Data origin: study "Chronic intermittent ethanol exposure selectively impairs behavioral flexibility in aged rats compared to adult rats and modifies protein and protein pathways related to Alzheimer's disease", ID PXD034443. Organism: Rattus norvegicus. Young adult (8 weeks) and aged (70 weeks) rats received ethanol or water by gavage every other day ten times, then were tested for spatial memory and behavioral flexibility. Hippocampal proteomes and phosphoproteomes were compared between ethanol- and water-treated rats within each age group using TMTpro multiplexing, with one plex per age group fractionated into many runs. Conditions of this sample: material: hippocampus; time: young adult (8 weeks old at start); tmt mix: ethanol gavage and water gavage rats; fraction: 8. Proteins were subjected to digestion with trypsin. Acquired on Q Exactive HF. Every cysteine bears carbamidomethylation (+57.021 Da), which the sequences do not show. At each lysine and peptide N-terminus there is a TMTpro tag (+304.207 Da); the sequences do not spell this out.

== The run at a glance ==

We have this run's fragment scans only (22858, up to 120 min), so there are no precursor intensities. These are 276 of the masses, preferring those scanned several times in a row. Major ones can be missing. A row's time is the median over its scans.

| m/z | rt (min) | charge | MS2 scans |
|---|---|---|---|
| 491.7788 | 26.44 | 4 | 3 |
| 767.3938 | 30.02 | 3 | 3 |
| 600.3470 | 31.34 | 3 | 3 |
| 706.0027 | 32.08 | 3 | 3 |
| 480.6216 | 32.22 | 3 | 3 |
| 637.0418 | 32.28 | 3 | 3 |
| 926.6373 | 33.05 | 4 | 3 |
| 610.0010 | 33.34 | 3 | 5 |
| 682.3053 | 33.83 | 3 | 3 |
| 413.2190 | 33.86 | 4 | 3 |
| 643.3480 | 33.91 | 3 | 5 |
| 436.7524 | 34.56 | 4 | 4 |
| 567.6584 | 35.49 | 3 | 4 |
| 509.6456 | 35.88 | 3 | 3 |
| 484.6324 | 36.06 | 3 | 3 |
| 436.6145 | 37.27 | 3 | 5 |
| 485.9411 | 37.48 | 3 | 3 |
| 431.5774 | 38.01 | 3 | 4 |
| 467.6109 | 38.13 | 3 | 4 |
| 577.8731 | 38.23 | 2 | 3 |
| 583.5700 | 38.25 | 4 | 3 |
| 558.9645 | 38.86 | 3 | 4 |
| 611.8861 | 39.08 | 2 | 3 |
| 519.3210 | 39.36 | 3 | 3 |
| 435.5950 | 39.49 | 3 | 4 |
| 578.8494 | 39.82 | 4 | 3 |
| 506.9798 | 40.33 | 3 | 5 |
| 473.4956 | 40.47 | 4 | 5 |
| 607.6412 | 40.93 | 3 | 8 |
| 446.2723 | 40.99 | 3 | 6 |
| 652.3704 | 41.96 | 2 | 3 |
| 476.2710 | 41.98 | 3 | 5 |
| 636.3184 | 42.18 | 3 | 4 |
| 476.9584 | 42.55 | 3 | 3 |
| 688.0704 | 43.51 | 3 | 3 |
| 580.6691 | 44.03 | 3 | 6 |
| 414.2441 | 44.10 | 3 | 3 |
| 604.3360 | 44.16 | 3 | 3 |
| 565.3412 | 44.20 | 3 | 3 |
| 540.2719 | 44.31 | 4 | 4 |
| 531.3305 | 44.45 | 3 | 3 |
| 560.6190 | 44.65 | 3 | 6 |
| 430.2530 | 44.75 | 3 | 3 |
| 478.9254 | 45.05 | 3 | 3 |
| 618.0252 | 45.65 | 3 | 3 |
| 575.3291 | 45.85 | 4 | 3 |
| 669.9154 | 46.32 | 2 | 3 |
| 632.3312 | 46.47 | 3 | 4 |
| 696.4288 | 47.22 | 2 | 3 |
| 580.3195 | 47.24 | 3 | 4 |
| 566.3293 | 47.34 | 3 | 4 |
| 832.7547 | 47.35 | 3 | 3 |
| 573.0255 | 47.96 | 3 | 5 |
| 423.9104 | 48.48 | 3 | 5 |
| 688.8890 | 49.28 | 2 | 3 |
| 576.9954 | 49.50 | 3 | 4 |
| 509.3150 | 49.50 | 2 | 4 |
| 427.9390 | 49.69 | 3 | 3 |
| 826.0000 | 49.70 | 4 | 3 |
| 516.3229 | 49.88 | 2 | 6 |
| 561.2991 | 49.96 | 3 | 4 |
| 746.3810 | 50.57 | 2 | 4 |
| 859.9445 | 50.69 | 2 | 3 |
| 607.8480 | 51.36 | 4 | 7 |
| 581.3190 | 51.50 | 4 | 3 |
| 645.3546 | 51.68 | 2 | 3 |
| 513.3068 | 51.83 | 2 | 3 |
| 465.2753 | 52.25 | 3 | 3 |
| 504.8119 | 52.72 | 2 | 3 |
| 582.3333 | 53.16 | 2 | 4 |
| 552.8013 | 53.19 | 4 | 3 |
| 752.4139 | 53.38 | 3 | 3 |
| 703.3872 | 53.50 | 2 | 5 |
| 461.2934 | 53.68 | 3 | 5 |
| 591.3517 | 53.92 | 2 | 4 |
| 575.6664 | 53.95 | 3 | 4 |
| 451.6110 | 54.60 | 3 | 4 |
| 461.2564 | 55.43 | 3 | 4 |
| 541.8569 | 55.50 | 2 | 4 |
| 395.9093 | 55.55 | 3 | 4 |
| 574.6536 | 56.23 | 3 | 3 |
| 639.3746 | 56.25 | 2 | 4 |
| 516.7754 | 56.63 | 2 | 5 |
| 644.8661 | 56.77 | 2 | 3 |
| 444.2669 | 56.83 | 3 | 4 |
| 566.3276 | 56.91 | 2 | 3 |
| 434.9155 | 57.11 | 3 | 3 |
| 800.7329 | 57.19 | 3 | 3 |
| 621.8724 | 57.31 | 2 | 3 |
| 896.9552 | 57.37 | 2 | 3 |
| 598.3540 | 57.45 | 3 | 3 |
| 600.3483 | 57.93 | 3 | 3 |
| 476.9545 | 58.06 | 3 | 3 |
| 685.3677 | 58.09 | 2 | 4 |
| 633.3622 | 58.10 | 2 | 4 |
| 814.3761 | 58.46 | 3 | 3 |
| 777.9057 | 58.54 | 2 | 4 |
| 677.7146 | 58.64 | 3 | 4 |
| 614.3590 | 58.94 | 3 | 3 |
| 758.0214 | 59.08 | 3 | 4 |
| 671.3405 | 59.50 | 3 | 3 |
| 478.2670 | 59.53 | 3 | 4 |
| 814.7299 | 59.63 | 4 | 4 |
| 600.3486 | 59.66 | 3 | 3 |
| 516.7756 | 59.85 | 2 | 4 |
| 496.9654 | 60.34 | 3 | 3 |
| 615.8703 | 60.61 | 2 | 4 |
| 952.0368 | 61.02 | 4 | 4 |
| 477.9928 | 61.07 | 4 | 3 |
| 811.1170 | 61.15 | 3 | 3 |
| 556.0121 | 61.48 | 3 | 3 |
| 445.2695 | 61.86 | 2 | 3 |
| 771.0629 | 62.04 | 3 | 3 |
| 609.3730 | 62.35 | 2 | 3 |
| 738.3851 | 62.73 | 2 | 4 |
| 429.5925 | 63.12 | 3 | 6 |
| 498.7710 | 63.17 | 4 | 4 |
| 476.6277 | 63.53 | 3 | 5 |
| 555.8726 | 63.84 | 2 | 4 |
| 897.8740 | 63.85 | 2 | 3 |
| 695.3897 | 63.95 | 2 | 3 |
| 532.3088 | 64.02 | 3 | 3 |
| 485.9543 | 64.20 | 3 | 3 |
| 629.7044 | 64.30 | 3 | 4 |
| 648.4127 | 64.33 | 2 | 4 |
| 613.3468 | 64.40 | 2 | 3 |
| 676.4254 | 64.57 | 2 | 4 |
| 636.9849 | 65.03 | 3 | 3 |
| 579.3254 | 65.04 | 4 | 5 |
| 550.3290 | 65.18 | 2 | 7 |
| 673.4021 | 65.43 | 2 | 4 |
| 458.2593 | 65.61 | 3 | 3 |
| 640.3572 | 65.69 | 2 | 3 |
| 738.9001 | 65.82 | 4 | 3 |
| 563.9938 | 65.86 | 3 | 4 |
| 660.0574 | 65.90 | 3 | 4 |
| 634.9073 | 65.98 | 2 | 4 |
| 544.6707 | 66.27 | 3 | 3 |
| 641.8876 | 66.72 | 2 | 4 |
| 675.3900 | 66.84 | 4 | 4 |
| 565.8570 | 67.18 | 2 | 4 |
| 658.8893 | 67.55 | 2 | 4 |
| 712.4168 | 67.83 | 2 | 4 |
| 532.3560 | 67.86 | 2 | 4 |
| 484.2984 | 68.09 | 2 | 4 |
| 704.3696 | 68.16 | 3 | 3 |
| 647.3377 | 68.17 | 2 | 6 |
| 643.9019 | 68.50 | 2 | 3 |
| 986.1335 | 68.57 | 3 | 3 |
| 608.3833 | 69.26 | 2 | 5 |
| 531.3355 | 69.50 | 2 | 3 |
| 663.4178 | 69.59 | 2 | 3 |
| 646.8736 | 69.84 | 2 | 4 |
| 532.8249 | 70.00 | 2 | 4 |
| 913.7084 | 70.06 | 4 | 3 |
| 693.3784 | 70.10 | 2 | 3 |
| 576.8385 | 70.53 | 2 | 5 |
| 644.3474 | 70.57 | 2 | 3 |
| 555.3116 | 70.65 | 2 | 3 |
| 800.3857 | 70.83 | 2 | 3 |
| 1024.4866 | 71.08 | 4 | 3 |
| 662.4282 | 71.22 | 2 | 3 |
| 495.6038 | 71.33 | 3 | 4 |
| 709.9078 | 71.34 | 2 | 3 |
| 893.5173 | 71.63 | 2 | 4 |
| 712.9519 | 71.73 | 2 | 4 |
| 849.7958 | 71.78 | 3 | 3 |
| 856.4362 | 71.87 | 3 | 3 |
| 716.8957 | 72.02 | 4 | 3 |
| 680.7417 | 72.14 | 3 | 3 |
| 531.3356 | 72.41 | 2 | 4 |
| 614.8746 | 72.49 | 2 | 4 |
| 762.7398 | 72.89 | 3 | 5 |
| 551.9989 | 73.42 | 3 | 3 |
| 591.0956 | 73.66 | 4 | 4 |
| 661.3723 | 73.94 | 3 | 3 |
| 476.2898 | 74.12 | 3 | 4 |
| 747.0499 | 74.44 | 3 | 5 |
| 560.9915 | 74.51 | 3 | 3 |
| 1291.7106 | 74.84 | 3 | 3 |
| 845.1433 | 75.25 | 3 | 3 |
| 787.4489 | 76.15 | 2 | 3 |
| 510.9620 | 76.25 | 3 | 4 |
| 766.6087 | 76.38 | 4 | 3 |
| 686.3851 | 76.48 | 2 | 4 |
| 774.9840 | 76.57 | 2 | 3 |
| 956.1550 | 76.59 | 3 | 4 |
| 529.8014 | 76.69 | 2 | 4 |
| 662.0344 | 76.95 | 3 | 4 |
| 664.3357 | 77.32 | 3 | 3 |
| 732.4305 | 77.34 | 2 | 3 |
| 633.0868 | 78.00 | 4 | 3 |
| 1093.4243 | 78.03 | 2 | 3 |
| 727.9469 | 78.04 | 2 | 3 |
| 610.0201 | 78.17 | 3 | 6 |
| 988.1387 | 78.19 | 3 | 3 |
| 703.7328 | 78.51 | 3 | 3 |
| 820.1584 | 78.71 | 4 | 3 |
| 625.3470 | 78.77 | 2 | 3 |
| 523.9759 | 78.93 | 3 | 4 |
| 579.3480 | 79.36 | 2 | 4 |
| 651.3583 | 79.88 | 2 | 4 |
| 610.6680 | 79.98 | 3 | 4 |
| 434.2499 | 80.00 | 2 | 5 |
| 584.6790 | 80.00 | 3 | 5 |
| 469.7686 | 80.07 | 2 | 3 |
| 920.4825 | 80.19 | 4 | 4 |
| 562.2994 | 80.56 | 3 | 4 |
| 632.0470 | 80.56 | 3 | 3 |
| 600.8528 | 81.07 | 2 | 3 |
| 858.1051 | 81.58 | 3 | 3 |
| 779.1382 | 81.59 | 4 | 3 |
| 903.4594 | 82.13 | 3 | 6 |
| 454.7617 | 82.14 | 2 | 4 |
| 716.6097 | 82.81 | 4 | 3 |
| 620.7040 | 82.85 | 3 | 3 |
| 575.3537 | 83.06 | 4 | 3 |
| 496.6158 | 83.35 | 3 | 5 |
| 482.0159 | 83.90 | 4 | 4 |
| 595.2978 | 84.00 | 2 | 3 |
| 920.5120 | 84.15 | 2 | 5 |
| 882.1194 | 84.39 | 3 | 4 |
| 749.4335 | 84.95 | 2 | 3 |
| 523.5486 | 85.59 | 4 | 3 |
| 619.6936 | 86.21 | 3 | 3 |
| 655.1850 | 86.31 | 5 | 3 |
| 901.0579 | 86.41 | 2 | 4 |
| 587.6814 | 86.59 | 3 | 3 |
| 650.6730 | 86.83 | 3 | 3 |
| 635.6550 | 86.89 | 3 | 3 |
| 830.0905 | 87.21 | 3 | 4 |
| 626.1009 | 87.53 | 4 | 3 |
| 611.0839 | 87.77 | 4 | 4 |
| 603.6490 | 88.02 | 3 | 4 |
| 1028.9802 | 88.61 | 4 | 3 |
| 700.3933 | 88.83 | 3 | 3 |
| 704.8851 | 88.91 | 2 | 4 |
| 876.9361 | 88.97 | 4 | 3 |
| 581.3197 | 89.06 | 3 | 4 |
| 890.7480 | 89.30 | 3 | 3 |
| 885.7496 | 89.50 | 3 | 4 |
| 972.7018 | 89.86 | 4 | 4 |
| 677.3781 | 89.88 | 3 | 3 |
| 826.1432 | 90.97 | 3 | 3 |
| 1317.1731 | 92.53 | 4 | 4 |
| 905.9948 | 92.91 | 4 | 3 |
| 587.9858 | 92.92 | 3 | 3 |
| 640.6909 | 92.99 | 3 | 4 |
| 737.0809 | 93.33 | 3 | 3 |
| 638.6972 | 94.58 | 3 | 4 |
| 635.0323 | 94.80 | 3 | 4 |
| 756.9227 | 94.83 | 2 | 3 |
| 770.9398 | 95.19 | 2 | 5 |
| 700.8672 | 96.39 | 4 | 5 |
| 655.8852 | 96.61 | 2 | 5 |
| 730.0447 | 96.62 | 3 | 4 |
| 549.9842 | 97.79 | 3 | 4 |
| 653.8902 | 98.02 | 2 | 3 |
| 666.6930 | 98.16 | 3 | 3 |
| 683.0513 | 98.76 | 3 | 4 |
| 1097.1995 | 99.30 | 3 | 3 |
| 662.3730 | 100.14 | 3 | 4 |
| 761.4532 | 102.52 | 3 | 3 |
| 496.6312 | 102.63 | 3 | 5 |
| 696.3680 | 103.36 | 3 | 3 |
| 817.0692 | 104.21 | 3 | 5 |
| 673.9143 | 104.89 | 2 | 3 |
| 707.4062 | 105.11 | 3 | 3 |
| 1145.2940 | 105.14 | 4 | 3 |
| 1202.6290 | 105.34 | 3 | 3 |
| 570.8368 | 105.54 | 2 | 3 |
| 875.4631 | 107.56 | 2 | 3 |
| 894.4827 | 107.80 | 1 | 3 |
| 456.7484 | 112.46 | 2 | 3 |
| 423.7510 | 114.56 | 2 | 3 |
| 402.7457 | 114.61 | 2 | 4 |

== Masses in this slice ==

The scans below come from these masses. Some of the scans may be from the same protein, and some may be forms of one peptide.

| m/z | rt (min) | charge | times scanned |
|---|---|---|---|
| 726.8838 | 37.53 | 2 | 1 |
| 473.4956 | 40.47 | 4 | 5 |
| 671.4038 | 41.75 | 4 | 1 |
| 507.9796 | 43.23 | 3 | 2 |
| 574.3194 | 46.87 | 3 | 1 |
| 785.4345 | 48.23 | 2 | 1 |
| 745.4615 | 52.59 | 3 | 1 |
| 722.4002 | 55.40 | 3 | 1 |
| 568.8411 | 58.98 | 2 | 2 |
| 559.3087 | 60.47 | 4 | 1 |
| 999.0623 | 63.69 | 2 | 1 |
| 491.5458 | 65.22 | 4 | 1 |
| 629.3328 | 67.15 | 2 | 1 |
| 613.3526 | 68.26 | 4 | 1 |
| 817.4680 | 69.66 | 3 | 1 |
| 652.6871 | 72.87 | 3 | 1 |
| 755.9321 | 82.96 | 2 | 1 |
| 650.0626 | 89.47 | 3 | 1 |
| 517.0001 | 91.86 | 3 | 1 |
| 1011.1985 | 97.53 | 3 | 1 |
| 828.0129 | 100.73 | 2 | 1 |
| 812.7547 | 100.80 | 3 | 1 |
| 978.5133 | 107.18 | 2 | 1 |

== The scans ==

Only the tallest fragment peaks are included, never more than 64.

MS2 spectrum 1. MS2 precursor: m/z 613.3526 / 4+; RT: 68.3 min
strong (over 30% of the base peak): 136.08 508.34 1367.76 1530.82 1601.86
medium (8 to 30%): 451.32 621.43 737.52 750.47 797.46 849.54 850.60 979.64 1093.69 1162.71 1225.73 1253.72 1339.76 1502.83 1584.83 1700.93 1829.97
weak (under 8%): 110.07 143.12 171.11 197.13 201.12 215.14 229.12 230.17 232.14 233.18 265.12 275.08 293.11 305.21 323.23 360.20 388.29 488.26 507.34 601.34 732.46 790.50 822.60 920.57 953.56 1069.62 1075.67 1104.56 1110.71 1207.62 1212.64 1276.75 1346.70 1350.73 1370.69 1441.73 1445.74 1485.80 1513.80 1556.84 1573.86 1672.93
Ranking:
1. KLENCNYAVELGK | 50%
2. KIENCNYAVELGK | 50%
I/L variants: identical fragment masses.
From: Plastin-3 (Pls3, Q63598)
Identified fragments (best match): 136.08 [immonium Y] | 143.12 [int. AV-CO] | 171.11 [int. AV] | 201.12 [int. VE-CO] | 229.12 [int. VE] | 275.08 [int. NC] | 305.21 [whole tag] | 451.32 [y(1)] | 508.34 [y(2)] | 621.43 [y(3)] | 732.46 [y(4)-H2O] | 737.52 [b(1)] | 750.47 [y(4)] | 822.60 [a(2)] | 849.54 [y(5)] | 850.60 [b(2)] | 920.57 [y(6)] | 979.64 [b(3)] | 1075.67 [b(4)-H2O] | 1093.69 [b(4)] | 1253.72 [b(5)] | 1339.76 [a(6)] | 1350.73 [b(6)-NH3] | 1367.76 [b(6)] | 1502.83 [a(7)] | 1513.80 [b(7)-NH3] | 1530.82 [b(7)] | 1573.86 [a(8)] | 1584.83 [b(8)-NH3] | 1601.86 [b(8)] | 1672.93 [a(9)] | 1700.93 [b(9)] | 1829.97 [b(10)]

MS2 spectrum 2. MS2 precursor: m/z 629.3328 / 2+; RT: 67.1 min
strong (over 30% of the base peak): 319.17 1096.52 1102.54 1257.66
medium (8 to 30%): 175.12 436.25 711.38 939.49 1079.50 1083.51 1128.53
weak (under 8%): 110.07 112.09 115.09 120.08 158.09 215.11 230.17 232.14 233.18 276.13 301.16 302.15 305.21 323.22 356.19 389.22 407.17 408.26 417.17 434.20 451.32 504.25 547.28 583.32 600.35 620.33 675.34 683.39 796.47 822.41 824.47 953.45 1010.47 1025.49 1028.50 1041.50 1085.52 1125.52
Ranking:
1. MFQIDSGR | 99%
From: Plasma membrane calcium-transporting ATPase 2 (Atp2b2, P11506)
Identified fragments: 112.09 [immonium R-NH3] | 120.08 [immonium F] | 158.09 [y(1)-NH3] | 175.12 [y(1)] | 215.11 [y(2)-NH3] | 232.14 [y(2)] | 301.16 [y(3)-H2O] | 302.15 [y(3)-NH3] | 305.21 [whole tag] | 319.17 [y(3)] | 389.22 [int. FQI] | 408.26 [a(1)] | 417.17 [y(4)-NH3] | 434.20 [y(4)] | 436.25 [b(1)] | 504.25 [int. FQID] | 547.28 [y(5)] | 583.32 [b(2)] | 620.33 [prec-H2O++] | 675.34 [y(6)] | 683.39 [a(3)] | 711.38 [b(3)] | 796.47 [a(4)] | 822.41 [y(7)] | 824.47 [b(4)] | 939.49 [b(5)] | 1257.66 [prec]

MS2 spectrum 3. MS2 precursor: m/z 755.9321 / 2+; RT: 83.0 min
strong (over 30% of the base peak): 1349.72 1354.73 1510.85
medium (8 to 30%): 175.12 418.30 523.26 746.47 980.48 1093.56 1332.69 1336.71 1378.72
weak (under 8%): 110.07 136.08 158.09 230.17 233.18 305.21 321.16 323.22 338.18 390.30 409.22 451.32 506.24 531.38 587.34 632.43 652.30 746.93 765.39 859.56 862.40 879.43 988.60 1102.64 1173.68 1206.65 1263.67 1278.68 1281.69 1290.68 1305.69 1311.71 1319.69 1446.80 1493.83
Ranking:
1. IITNLENAYR | 99%
From: Beta-hexosaminidase subunit beta (Hexb, Q6AXR4)
Identified fragments: 136.08 [immonium Y] | 158.09 [y(1)-NH3] | 175.12 [y(1)] | 305.21 [whole tag] | 321.16 [y(2)-NH3] | 338.18 [y(2)] | 390.30 [a(1)] | 409.22 [y(3)] | 418.30 [b(1)] | 506.24 [y(4)-NH3] | 523.26 [y(4)] | 531.38 [b(2)] | 632.43 [b(3)] | 652.30 [y(5)] | 746.47 [b(4)] | 746.93 [prec-H2O++] | 765.39 [y(6)] | 859.56 [b(5)] | 862.40 [y(7)-NH3] | 879.43 [y(7)] | 980.48 [y(8)] | 988.60 [b(6)] | 1093.56 [y(9)] | 1102.64 [b(7)] | 1173.68 [b(8)] | 1510.85 [prec]

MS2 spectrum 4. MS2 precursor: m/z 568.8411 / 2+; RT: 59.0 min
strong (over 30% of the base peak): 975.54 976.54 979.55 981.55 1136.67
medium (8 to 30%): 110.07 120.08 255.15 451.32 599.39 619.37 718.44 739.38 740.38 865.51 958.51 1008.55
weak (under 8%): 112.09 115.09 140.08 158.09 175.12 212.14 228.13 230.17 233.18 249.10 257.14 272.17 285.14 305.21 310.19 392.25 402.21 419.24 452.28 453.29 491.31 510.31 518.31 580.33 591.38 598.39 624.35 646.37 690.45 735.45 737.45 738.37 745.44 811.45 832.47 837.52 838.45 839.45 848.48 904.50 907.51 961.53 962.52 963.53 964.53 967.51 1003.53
Ranking:
1. SVQVFPR | 99%
From: Beta-hexosaminidase subunit beta (Hexb, Q6AXR4)
Identified fragments: 112.09 [immonium R-NH3] | 120.08 [immonium F] | 158.09 [y(1)-NH3] | 175.12 [y(1)] | 255.15 [y(2)-NH3] | 272.17 [y(2)] | 305.21 [whole tag] | 392.25 [b(1)] | 402.21 [y(3)-NH3] | 419.24 [y(3)] | 491.31 [b(2)] | 518.31 [y(4)] | 591.38 [a(3)] | 619.37 [b(3)] | 646.37 [y(5)] | 690.45 [a(4)] | 718.44 [b(4)] | 745.44 [y(6)] | 837.52 [a(5)] | 848.48 [b(5)-NH3] | 865.51 [b(5)] | 1136.67 [prec]

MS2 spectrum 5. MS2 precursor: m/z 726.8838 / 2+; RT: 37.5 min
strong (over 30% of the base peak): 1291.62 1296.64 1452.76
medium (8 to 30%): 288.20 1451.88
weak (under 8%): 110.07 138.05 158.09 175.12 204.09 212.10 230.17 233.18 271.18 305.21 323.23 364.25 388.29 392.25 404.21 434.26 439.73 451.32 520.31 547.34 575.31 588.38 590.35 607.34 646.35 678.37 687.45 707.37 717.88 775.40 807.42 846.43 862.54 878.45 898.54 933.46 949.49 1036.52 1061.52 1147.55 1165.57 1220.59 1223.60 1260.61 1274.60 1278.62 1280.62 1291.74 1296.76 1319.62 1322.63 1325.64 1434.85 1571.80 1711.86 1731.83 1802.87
Ranking:
1. SQSAEAASELR | 99%
From: a variant or close relative of WASH complex subunit 2 (Washc2, Q80X08)
Identified fragments: 158.09 [y(1)-NH3] | 175.12 [y(1)] | 271.18 [y(2)-NH3] | 288.20 [y(2)] | 305.21 [whole tag] | 364.25 [a(1)] | 392.25 [b(1)] | 520.31 [b(2)] | 575.31 [y(5)] | 607.34 [b(3)] | 646.35 [y(6)] | 678.37 [b(4)] | 717.88 [prec-H2O++] | 775.40 [y(7)] | 807.42 [b(5)] | 846.43 [y(8)] | 878.45 [b(6)] | 933.46 [y(9)] | 949.49 [b(7)] | 1036.52 [b(8)] | 1061.52 [y(10)] | 1147.55 [b(9)-H2O] | 1165.57 [b(9)] | 1452.76 [prec]

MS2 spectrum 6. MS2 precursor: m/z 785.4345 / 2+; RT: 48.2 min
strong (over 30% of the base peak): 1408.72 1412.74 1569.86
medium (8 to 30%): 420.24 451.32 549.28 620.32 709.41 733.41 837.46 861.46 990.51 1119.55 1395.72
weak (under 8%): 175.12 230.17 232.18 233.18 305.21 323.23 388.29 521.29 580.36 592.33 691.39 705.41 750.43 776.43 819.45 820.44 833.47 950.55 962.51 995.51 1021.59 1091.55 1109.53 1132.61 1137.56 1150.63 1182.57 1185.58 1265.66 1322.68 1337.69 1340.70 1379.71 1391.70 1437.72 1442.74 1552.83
Ranking:
1. DEALQEEK | 99%
From: Golgin B1 (Golgb1, G3V6A8)
Identified fragments: 305.21 [whole tag] | 420.24 [b(1)] | 451.32 [y(1)] | 521.29 [a(2)] | 549.28 [b(2)] | 580.36 [y(2)] | 592.33 [a(3)] | 620.32 [b(3)] | 691.39 [y(3)-H2O] | 705.41 [a(4)] | 709.41 [y(3)] | 733.41 [b(4)] | 776.43 [prec-H2O++] | 819.45 [y(4)-H2O] | 820.44 [y(4)-NH3] | 833.47 [a(5)] | 837.46 [y(4)] | 861.46 [b(5)] | 950.55 [y(5)] | 962.51 [a(6)] | 990.51 [b(6)] | 1021.59 [y(6)] | 1091.55 [a(7)] | 1119.55 [b(7)] | 1132.61 [y(7)-H2O] | 1150.63 [y(7)] | 1569.86 [prec]

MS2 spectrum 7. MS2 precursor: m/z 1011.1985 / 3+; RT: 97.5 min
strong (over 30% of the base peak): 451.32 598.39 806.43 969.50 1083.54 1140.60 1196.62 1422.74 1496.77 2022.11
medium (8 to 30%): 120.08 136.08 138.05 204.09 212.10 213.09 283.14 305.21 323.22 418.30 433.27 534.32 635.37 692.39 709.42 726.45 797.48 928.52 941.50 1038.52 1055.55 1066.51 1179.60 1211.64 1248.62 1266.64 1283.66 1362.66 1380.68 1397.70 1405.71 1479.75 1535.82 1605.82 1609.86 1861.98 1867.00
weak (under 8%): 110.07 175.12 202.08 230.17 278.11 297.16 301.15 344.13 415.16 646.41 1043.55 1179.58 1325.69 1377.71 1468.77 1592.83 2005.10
Ranking:
1. QTTGNYNLSNVLPNAPDMAQFK | 99%
From: ADP-ribosylation factor GTPase-activating protein 3 (Arfgap3, Q4KLN7)
Identified fragments: 120.08 [immonium F] | 136.08 [immonium Y] | 202.08 [int. SN] | 212.10 [int. PN] | 213.09 [int. PD] | 278.11 [int. NY] | 283.14 [int. PNA] | 301.15 [int. SNV] | 305.21 [whole tag] | 344.13 [int. PDM] | 415.16 [int. APDM] | 433.27 [b(1)] | 451.32 [y(1)] | 534.32 [b(2)] | 598.39 [y(2)] | 635.37 [b(3)] | 692.39 [b(4)] | 709.42 [y(3)-NH3] | 726.45 [y(3)] | 797.48 [y(4)] | 806.43 [b(5)] | 928.52 [y(5)] | 941.50 [a(6)] | 969.50 [b(6)] | 1043.55 [y(6)] | 1055.55 [a(7)] | 1066.51 [b(7)-NH3] | 1083.54 [b(7)] | 1140.60 [y(7)] | 1179.60 [b(8)-NH3] | 1196.62 [b(8)] | 1211.64 [y(8)] | 1266.64 [b(9)-NH3] | 1283.66 [b(9)] | 1325.69 [y(9)] | 1380.68 [b(10)-NH3] | 1397.70 [b(10)] | 1405.71 [y(10)-NH3] | 1422.74 [y(10)] | 1468.77 [a(11)] | 1479.75 [b(11)-NH3] | 1496.77 [b(11)] | 1535.82 [y(11)] | 1592.83 [b(12)-NH3] | 1609.86 [b(12)]

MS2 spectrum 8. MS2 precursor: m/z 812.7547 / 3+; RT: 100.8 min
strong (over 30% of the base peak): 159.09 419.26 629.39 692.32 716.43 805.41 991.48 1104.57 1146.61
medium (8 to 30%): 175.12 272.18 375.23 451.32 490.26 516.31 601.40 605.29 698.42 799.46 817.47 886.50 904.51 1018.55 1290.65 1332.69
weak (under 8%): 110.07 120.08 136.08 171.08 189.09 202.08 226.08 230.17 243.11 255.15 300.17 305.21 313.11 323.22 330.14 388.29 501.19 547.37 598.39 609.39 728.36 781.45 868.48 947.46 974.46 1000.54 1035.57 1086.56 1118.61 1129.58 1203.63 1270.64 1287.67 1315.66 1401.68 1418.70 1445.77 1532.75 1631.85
Ranking:
1. NPLSTSNQWLWISDDTVR | 99%
From: Ubiquitin carboxyl-terminal hydrolase 30 (Usp30, D3ZPG5)
Identified fragments: 159.09 [immonium W] | 171.08 [int. ST-H2O] | 175.12 [y(1)] | 189.09 [int. ST] | 202.08 [int. SN] | 243.11 [int. NQ] | 272.18 [int. WL-CO] | 300.17 [int. WL] | 305.21 [whole tag] | 330.14 [int. SNQ] | 375.23 [y(3)] | 419.26 [b(1)] | 490.26 [y(4)] | 516.31 [b(2)] | 601.40 [a(3)] | 605.29 [y(5)] | 629.39 [b(3)] | 692.32 [y(6)] | 698.42 [b(4)-H2O] | 716.43 [b(4)] | 799.46 [b(5)-H2O] | 805.41 [y(7)] | 817.47 [b(5)] | 886.50 [b(6)-H2O] | 904.51 [b(6)] | 974.46 [y(8)-NH3] | 991.48 [y(8)] | 1000.54 [b(7)-H2O] | 1018.55 [b(7)] | 1086.56 [y(9)-H2O] | 1104.57 [y(9)] | 1118.61 [a(8)] | 1129.58 [b(8)-NH3] | 1146.61 [b(8)] | 1290.65 [y(10)] | 1315.66 [b(9)-NH3] | 1332.69 [b(9)] | 1401.68 [y(11)-NH3] | 1418.70 [y(11)] | 1445.77 [b(10)] | 1532.75 [y(12)] | 1631.85 [b(11)]

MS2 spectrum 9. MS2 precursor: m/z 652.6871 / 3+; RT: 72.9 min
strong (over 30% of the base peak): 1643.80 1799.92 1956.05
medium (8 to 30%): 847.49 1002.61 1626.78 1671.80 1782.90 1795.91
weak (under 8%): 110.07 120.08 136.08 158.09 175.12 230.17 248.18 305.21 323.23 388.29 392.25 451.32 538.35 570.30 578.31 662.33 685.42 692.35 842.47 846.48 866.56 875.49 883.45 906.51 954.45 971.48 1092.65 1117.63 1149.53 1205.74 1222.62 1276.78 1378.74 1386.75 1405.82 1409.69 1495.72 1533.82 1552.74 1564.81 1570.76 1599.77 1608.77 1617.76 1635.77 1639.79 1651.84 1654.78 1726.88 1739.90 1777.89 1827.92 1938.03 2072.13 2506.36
Ranking:
1. SGENFDKFFTR | 90%
From: Protein kinase C gamma type (Prkcg, P63319)
Identified fragments: 120.08 [immonium F] | 158.09 [y(1)-NH3] | 175.12 [y(1)] | 305.21 [whole tag] | 392.25 [b(1)] | 570.30 [y(4)] | 578.31 [b(3)] | 692.35 [b(4)] | 954.45 [b(6)] | 1002.61 [y(5)] | 1117.63 [y(6)] | 1378.74 [y(8)] | 1386.75 [b(7)] | 1533.82 [b(8)] | 1564.81 [y(10)] | 1956.05 [prec]

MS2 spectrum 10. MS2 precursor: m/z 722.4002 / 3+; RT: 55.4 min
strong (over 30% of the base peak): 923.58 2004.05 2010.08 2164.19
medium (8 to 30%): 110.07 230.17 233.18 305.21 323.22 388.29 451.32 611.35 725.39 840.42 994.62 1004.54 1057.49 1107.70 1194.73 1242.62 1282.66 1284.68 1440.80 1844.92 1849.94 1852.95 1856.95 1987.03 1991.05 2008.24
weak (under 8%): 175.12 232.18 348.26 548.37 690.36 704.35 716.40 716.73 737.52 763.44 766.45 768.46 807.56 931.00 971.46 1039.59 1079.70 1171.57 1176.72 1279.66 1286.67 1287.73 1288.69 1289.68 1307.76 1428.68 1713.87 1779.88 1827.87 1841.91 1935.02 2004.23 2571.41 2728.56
Ranking:
1. KADALSMDNCK | 99%
From: DnaJ homolog subfamily B member 14 (Dnajb14, A6HW09)
Identified fragments: 305.21 [whole tag] | 451.32 [y(1)] | 611.35 [y(2)] | 716.40 [prec-H2O+++] | 716.73 [prec-NH3+++] | 725.39 [y(3)] | 737.52 [b(1)] | 840.42 [y(4)] | 923.58 [b(3)] | 971.46 [y(5)] | 994.62 [b(4)] | 1079.70 [a(5)] | 1107.70 [b(5)] | 1171.57 [y(7)] | 1176.72 [b(6)-H2O] | 1194.73 [b(6)] | 1242.62 [y(8)] | 1307.76 [b(7)-H2O] | 1428.68 [y(10)] | 1440.80 [b(8)]

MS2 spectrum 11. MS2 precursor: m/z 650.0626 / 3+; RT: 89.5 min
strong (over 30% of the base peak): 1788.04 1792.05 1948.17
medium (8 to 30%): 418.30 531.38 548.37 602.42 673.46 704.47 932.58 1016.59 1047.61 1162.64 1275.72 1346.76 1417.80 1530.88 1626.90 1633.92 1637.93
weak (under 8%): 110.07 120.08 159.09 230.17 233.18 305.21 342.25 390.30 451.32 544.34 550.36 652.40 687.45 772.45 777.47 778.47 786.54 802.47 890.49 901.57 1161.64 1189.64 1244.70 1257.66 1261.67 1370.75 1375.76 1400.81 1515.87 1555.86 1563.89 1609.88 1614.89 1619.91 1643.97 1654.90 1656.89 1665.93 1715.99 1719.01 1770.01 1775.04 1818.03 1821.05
Ranking:
1. LLAAIDDIDRPK | 99%
From: Syndetin (Vps50, F1LSG8)
Identified fragments: 305.21 [whole tag] | 390.30 [a(1)] | 418.30 [b(1)] | 451.32 [y(1)] | 531.38 [b(2)] | 548.37 [y(2)] | 602.42 [b(3)] | 673.46 [b(4)] | 687.45 [y(3)-NH3] | 704.47 [y(3)] | 786.54 [b(5)] | 802.47 [y(4)-NH3] | 901.57 [b(6)] | 932.58 [y(5)] | 1016.59 [b(7)] | 1047.61 [y(6)] | 1162.64 [y(7)] | 1244.70 [b(9)] | 1275.72 [y(8)] | 1346.76 [y(9)] | 1400.81 [b(10)] | 1417.80 [y(10)] | 1530.88 [y(11)] | 1948.17 [prec]

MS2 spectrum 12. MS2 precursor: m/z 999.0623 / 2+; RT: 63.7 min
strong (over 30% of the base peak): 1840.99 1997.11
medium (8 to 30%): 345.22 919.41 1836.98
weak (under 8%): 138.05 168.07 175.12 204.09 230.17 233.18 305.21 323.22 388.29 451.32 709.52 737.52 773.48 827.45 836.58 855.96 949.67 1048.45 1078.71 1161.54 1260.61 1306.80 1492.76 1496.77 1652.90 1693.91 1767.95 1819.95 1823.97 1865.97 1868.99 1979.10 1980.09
Ranking:
1. KVIEPMACDGLR | 99%
From: Plasma membrane calcium-transporting ATPase 2 (Atp2b2, P11506)
Identified fragments: 175.12 [y(1)] | 305.21 [whole tag] | 345.22 [y(3)] | 709.52 [a(1)] | 737.52 [b(1)] | 836.58 [b(2)] | 919.41 [y(8)] | 949.67 [b(3)] | 1048.45 [y(9)] | 1078.71 [b(4)] | 1161.54 [y(10)] | 1260.61 [y(11)] | 1306.80 [b(6)] | 1652.90 [b(9)] | 1997.11 [prec]

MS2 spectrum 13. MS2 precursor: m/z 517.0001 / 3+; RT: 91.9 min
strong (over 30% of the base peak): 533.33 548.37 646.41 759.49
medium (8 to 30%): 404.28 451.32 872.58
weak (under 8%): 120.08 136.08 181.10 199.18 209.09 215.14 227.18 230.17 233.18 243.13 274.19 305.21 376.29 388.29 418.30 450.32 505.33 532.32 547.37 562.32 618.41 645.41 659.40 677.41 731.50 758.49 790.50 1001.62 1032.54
Ranking:
1. VELILEPK | 99%
From: WASH complex subunit 2 (Washc2, Q80X08)
Identified fragments: 199.18 [int. LI-CO] | 215.14 [int. EL-CO] | 227.18 [int. LI] | 243.13 [int. EL] | 305.21 [whole tag] | 376.29 [a(1)] | 404.28 [b(1)] | 451.32 [y(1)] | 505.33 [a(2)] | 533.33 [b(2)] | 548.37 [y(2)] | 618.41 [a(3)] | 646.41 [b(3)] | 659.40 [y(3)-H2O] | 677.41 [y(3)] | 731.50 [a(4)] | 759.49 [b(4)] | 790.50 [y(4)] | 872.58 [b(5)] | 1001.62 [b(6)]

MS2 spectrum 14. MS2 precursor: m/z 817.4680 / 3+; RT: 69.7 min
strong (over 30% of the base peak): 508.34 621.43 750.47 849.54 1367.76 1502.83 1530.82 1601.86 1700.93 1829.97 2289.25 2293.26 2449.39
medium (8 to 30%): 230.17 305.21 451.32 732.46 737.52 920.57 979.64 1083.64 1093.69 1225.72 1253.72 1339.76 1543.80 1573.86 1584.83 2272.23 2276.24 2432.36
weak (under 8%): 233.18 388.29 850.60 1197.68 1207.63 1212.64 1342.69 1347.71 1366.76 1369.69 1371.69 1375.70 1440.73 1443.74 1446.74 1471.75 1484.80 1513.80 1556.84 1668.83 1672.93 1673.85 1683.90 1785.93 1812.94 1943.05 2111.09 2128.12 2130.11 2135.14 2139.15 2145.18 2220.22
Ranking:
1. KLENCNYAVELGK | 50%
2. KIENCNYAVELGK | 50%
I/L variants: identical fragment masses.
From: Plastin-3 (Pls3, Q63598)
Identified fragments (best match): 305.21 [whole tag] | 451.32 [y(1)] | 508.34 [y(2)] | 621.43 [y(3)] | 732.46 [y(4)-H2O] | 737.52 [b(1)] | 750.47 [y(4)] | 849.54 [y(5)] | 850.60 [b(2)] | 920.57 [y(6)] | 979.64 [b(3)] | 1083.64 [y(7)] | 1093.69 [b(4)] | 1197.68 [y(8)] | 1225.72 [a(5)] | 1253.72 [b(5)] | 1339.76 [a(6)] | 1367.76 [b(6)] | 1471.75 [y(10)] | 1502.83 [a(7)] | 1513.80 [b(7)-NH3] | 1530.82 [b(7)] | 1573.86 [a(8)] | 1584.83 [b(8)-NH3] | 1601.86 [b(8)] | 1672.93 [a(9)] | 1683.90 [b(9)-NH3] | 1700.93 [b(9)] | 1812.94 [b(10)-NH3] | 1829.97 [b(10)] | 1943.05 [b(11)]

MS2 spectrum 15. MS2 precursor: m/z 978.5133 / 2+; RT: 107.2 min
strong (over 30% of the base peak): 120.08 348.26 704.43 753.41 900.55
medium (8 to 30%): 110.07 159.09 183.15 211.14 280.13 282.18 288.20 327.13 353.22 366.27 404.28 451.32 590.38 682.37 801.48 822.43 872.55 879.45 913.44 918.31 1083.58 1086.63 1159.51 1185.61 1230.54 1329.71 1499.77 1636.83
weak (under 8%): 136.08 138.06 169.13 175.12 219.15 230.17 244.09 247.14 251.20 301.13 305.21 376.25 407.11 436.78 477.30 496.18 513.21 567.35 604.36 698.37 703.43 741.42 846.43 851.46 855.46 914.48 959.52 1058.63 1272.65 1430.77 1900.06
Ranking:
1. ATLNPVWNETFVFN | 99%
From: Protein kinase C gamma type (Prkcg, P63319)
Identified fragments: 120.08 [immonium F] | 159.09 [immonium W] | 219.15 [int. FV-CO] | 244.09 [int. NE] | 247.14 [int. FV] | 280.13 [y(2)] | 301.13 [int. WN] | 305.21 [whole tag] | 348.26 [a(1)] | 376.25 [b(1)] | 477.30 [b(2)] | 590.38 [b(3)] | 704.43 [b(4)] | 801.48 [b(5)] | 872.55 [a(6)] | 900.55 [b(6)] | 1058.63 [a(7)] | 1086.63 [b(7)] | 1329.71 [b(9)] | 1430.77 [b(10)]

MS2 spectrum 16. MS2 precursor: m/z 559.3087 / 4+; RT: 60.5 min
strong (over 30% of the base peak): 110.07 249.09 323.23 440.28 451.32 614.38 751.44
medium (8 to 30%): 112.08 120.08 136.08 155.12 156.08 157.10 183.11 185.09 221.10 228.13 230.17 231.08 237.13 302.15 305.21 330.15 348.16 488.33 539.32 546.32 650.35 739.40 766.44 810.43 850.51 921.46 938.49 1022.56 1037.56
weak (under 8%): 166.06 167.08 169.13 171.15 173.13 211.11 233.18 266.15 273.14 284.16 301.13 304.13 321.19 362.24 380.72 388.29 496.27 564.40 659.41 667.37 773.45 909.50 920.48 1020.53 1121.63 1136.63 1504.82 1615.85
Ranking:
1. M(+15.99)TVVQAYVGDVHYK | 90%
From: Plasma membrane calcium-transporting ATPase 2 (Atp2b2, P11506)
Identified fragments: 110.07 [immonium H] | 136.08 [immonium Y] | 305.21 [whole tag] | 451.32 [y(1)] | 614.38 [y(2)] | 850.51 [y(4)] | 1022.56 [y(6)] | 1121.63 [y(7)]

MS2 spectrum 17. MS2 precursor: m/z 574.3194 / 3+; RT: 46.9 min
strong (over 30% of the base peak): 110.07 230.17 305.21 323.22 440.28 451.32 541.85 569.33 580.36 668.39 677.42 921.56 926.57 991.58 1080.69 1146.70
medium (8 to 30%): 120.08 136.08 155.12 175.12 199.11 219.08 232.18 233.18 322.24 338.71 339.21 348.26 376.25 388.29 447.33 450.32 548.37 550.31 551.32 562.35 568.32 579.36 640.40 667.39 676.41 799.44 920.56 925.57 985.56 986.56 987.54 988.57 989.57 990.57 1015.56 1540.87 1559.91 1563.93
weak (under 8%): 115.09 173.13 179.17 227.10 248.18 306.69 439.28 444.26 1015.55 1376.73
Ranking:
1. YTVMSGTPEK | 99%
From: Rap guanine nucleotide exchange factor 4 (Rapgef4, D3KR63)
Identified fragments: 136.08 [immonium Y] | 305.21 [whole tag] | 339.21 [y(3)++] | 440.28 [a(1)] | 451.32 [y(1)] | 551.32 [b(2)-H2O] | 562.35 [y(2)-H2O] | 569.33 [b(2)] | 580.36 [y(2)] | 640.40 [a(3)] | 668.39 [b(3)] | 677.42 [y(3)] | 799.44 [b(4)]

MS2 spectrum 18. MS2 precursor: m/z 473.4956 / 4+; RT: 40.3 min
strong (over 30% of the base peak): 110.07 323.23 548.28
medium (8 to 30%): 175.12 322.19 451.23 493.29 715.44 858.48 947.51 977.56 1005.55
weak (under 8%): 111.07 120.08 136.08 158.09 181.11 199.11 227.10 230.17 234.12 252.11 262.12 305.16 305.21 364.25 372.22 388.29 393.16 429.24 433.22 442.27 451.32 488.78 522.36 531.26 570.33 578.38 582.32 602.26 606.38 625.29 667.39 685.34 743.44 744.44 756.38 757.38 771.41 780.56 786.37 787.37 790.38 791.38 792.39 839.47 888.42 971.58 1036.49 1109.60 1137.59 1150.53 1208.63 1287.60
Ranking:
1. TSIHNFMAHPEFR | 99%
From: Plasma membrane calcium-transporting ATPase 2 (Atp2b2, P11506)
Identified fragments: 110.07 [immonium H] | 120.08 [immonium F] | 158.09 [y(1)-NH3] | 175.12 [y(1)] | 199.11 [int. PE-CO] | 227.10 [int. PE] | 234.12 [int. NF-CO] | 252.11 [int. HN] | 262.12 [int. NF] | 305.16 [y(2)-NH3] | 305.21 [whole tag] | 322.19 [y(2)] | 372.22 [b(4)++] | 393.16 [int. NFM] | 429.24 [b(5)++] | 433.22 [y(3)-H2O] | 451.23 [y(3)] | 493.29 [b(2)] | 531.26 [y(4)-NH3] | 548.28 [y(4)] | 578.38 [a(3)] | 606.38 [b(3)] | 685.34 [y(5)] | 715.44 [a(4)] | 743.44 [b(4)] | 756.38 [y(6)] | 839.47 [b(5)-H2O]

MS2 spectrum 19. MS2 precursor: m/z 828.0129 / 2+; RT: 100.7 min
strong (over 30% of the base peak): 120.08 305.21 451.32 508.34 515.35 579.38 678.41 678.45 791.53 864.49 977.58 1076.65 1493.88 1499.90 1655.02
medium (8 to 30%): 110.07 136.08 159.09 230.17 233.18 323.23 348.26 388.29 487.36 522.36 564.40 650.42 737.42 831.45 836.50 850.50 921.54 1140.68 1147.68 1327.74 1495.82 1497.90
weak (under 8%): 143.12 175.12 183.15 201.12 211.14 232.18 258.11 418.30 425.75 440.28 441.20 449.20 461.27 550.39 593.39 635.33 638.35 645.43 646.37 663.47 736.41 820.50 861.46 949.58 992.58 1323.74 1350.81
Ranking:
1. PIYWIVAGK | 99%
From: Syndetin (Vps50, F1LSG8)
Identified fragments: 136.08 [immonium Y] | 159.09 [immonium W] | 305.21 [whole tag] | 451.32 [y(1)] | 487.36 [a(2)] | 508.34 [y(2)] | 515.35 [b(2)] | 579.38 [y(3)] | 650.42 [a(3)] | 678.41 [b(3)] | 678.45 [y(4)] | 791.53 [y(5)] | 836.50 [a(4)] | 864.49 [b(4)] | 949.58 [a(5)] | 977.58 [b(5)] | 1076.65 [b(6)] | 1140.68 [y(7)] | 1147.68 [b(7)] | 1655.02 [prec]

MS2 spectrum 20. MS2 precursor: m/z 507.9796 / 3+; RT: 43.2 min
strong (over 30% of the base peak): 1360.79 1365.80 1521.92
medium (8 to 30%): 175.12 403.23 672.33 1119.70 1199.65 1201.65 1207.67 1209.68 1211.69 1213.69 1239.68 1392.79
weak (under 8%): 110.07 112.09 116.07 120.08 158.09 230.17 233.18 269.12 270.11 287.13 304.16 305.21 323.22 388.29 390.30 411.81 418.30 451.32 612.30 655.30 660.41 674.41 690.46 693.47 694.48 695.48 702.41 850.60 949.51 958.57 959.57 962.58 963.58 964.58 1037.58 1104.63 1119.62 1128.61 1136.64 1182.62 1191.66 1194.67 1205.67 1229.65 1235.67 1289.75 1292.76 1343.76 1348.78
Ranking:
1. LKPGDVER | 99%
From: Protein kinase C gamma type (Prkcg, P63319)
Identified fragments: 112.09 [immonium R-NH3] | 158.09 [y(1)-NH3] | 175.12 [y(1)] | 287.13 [y(2)-NH3] | 304.16 [y(2)] | 305.21 [whole tag] | 390.30 [a(1)] | 403.23 [y(3)] | 418.30 [b(1)] | 655.30 [y(6)-NH3] | 672.33 [y(6)] | 674.41 [b(7)++] | 850.60 [b(2)] | 1104.63 [y(7)] | 1119.70 [b(5)] | 1521.92 [prec]

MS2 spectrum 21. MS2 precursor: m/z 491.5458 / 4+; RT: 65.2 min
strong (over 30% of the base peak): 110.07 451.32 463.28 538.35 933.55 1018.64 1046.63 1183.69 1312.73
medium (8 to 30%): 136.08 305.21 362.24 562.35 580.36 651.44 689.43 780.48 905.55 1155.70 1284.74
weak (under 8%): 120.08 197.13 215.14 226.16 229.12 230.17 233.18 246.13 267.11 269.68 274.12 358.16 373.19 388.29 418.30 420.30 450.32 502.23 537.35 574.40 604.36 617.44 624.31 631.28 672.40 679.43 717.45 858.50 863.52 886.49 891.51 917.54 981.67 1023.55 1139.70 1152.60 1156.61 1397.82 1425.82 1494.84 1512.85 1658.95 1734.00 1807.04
Ranking:
1. IRDPFIHEISK | 99%
From: G protein-coupled receptor associated sorting protein 2 (Gprasp2, D4A542)
Identified fragments: 110.07 [immonium H] | 120.08 [immonium F] | 226.16 [y(1)++] | 267.11 [int. HE] | 269.68 [y(2)++] | 305.21 [whole tag] | 418.30 [b(1)] | 451.32 [y(1)] | 538.35 [y(2)] | 574.40 [b(2)] | 624.31 [int. PFIHE] | 651.44 [y(3)] | 672.40 [b(3)-NH3] | 689.43 [b(3)] | 780.48 [y(4)] | 905.55 [a(5)] | 917.54 [y(5)] | 933.55 [b(5)] | 1018.64 [a(6)] | 1046.63 [b(6)] | 1155.70 [a(7)] | 1183.69 [b(7)] | 1284.74 [a(8)] | 1312.73 [b(8)] | 1397.82 [a(9)] | 1425.82 [b(9)] | 1494.84 [b(10)-H2O] | 1512.85 [b(10)]

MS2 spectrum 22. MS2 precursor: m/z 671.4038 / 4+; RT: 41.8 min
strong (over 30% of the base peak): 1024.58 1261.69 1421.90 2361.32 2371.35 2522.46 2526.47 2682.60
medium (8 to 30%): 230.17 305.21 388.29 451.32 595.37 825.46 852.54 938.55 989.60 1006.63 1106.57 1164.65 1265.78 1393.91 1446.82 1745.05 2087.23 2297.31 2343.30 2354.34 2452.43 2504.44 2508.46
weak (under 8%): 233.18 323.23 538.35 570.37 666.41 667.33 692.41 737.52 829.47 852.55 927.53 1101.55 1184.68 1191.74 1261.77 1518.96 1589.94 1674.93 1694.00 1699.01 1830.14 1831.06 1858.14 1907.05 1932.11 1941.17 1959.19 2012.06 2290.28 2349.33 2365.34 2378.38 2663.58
Ranking:
1. KDHKPPELTEGSK | 99%
From: WASH complex subunit 2 (Washc2, Q80X08)
Identified fragments: 305.21 [whole tag] | 451.32 [y(1)] | 538.35 [y(2)] | 595.37 [y(3)] | 667.33 [int. PPELTE] | 737.52 [b(1)] | 825.46 [y(5)] | 852.54 [b(2)] | 938.55 [y(6)] | 989.60 [b(3)] | 1164.65 [y(8)] | 1261.69 [y(9)] | 1393.91 [a(4)] | 1421.90 [b(4)] | 1518.96 [b(5)] | 1694.00 [y(10)] | 1745.05 [b(7)] | 1830.14 [a(8)] | 1831.06 [y(11)] | 1858.14 [b(8)] | 1941.17 [b(9)-H2O] | 1959.19 [b(9)] | 2682.60 [prec]

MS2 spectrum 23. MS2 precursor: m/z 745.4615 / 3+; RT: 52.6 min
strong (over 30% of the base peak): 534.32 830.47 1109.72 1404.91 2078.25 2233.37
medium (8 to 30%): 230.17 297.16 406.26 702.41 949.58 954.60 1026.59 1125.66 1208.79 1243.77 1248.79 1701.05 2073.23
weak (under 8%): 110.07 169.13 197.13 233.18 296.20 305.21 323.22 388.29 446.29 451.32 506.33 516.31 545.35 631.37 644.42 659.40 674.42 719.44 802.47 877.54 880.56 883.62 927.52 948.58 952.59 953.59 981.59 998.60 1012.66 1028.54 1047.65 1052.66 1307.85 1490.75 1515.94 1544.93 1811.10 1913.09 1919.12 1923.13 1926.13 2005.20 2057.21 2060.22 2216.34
Ranking:
1. TQPAQPVVPEKK | 99%
From: WASH complex subunit 2 (Washc2, Q80X08)
Identified fragments: 169.13 [int. PV-CO] | 197.13 [int. PV] | 296.20 [int. PVV] | 297.16 [int. QPA] | 305.21 [whole tag] | 406.26 [b(1)] | 451.32 [y(1)] | 506.33 [a(2)] | 516.31 [b(2)-H2O] | 534.32 [b(2)] | 631.37 [b(3)] | 659.40 [int. PEK] | 674.42 [a(4)] | 702.41 [b(4)] | 802.47 [a(5)] | 830.47 [b(5)] | 883.62 [y(2)] | 927.52 [b(6)] | 954.60 [int. PVVPEK] | 998.60 [a(7)] | 1012.66 [y(3)] | 1026.59 [b(7)] | 1109.72 [y(4)] | 1125.66 [b(8)] | 1208.79 [y(5)] | 1307.85 [y(6)] | 1404.91 [y(7)] | 1515.94 [y(8)-NH3] | 1701.05 [y(10)] | 1811.10 [y(11)-H2O]

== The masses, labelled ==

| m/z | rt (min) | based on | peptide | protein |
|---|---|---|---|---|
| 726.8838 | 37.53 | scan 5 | SQSAEAASELR | a variant or close relative of Washc2 |
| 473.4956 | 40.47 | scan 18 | TSIHNFMAHPEFR | Atp2b2 |
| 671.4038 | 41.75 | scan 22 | KDHKPPELTEGSK | Washc2 |
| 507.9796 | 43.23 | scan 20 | LKPGDVER | Prkcg |
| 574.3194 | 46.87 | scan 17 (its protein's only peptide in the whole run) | YTVMSGTPEK | Rapgef4 (rests on one peptide) |
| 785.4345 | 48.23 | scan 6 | DEALQEEK | Golgb1 |
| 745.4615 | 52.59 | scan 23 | TQPAQPVVPEKK | Washc2 |
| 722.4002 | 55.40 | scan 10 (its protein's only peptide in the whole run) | KADALSMDNCK | Dnajb14 (rests on one peptide) |
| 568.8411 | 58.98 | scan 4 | SVQVFPR | Hexb |
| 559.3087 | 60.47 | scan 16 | M(+15.99)TVVQAYVGDVHYK | Atp2b2 |
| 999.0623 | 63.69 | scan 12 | KVIEPMACDGLR | Atp2b2 |
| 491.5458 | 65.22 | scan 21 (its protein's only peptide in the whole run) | IRDPFIHEISK | Gprasp2 (rests on one peptide) |
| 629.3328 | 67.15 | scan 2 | MFQIDSGR | Atp2b2 |
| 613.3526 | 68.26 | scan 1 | KLENCNYAVELGK (I or L uncertain) | Pls3 |
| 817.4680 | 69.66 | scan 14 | KLENCNYAVELGK (I or L uncertain) | Pls3 |
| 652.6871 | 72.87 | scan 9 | SGENFDKFFTR | Prkcg |
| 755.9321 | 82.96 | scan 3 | IITNLENAYR | Hexb |
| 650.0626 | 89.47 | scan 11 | LLAAIDDIDRPK | Vps50 |
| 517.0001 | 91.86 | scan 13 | VELILEPK | Washc2 |
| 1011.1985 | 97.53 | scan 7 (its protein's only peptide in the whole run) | QTTGNYNLSNVLPNAPDMAQFK | Arfgap3 (rests on one peptide) |
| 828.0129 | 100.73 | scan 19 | PIYWIVAGK | Vps50 |
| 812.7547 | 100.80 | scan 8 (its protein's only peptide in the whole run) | NPLSTSNQWLWISDDTVR | Usp30 (rests on one peptide) |
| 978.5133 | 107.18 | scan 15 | ATLNPVWNETFVFN | Prkcg |

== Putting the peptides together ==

- Scans 2, 12, 16 and 18: 4 peptides of Plasma membrane calcium-transporting ATPase 2 (Atp2b2, P11506). These scans cover residues 509-522, 659-670, 976-983 and 1162-1174 of its 1243 residues.
- Scans 3 and 4: 2 peptides of Beta-hexosaminidase subunit beta (Hexb, Q6AXR4). These scans cover residues 40-46 and 496-505 of its 537 residues.
- Scans 5, 13, 22 and 23: 4 peptides of WASH complex subunit 2 (Washc2, Q80X08) or of its close relatives.
- Scans 9, 15 and 20: 3 peptides of Protein kinase C gamma type (Prkcg, P63319). These scans cover residues 217-238 and 639-649 of its 697 residues.
- Scans 11 and 19: 2 peptides of Syndetin (Vps50, F1LSG8). These scans cover residues 779-787 and 952-963 of its 964 residues.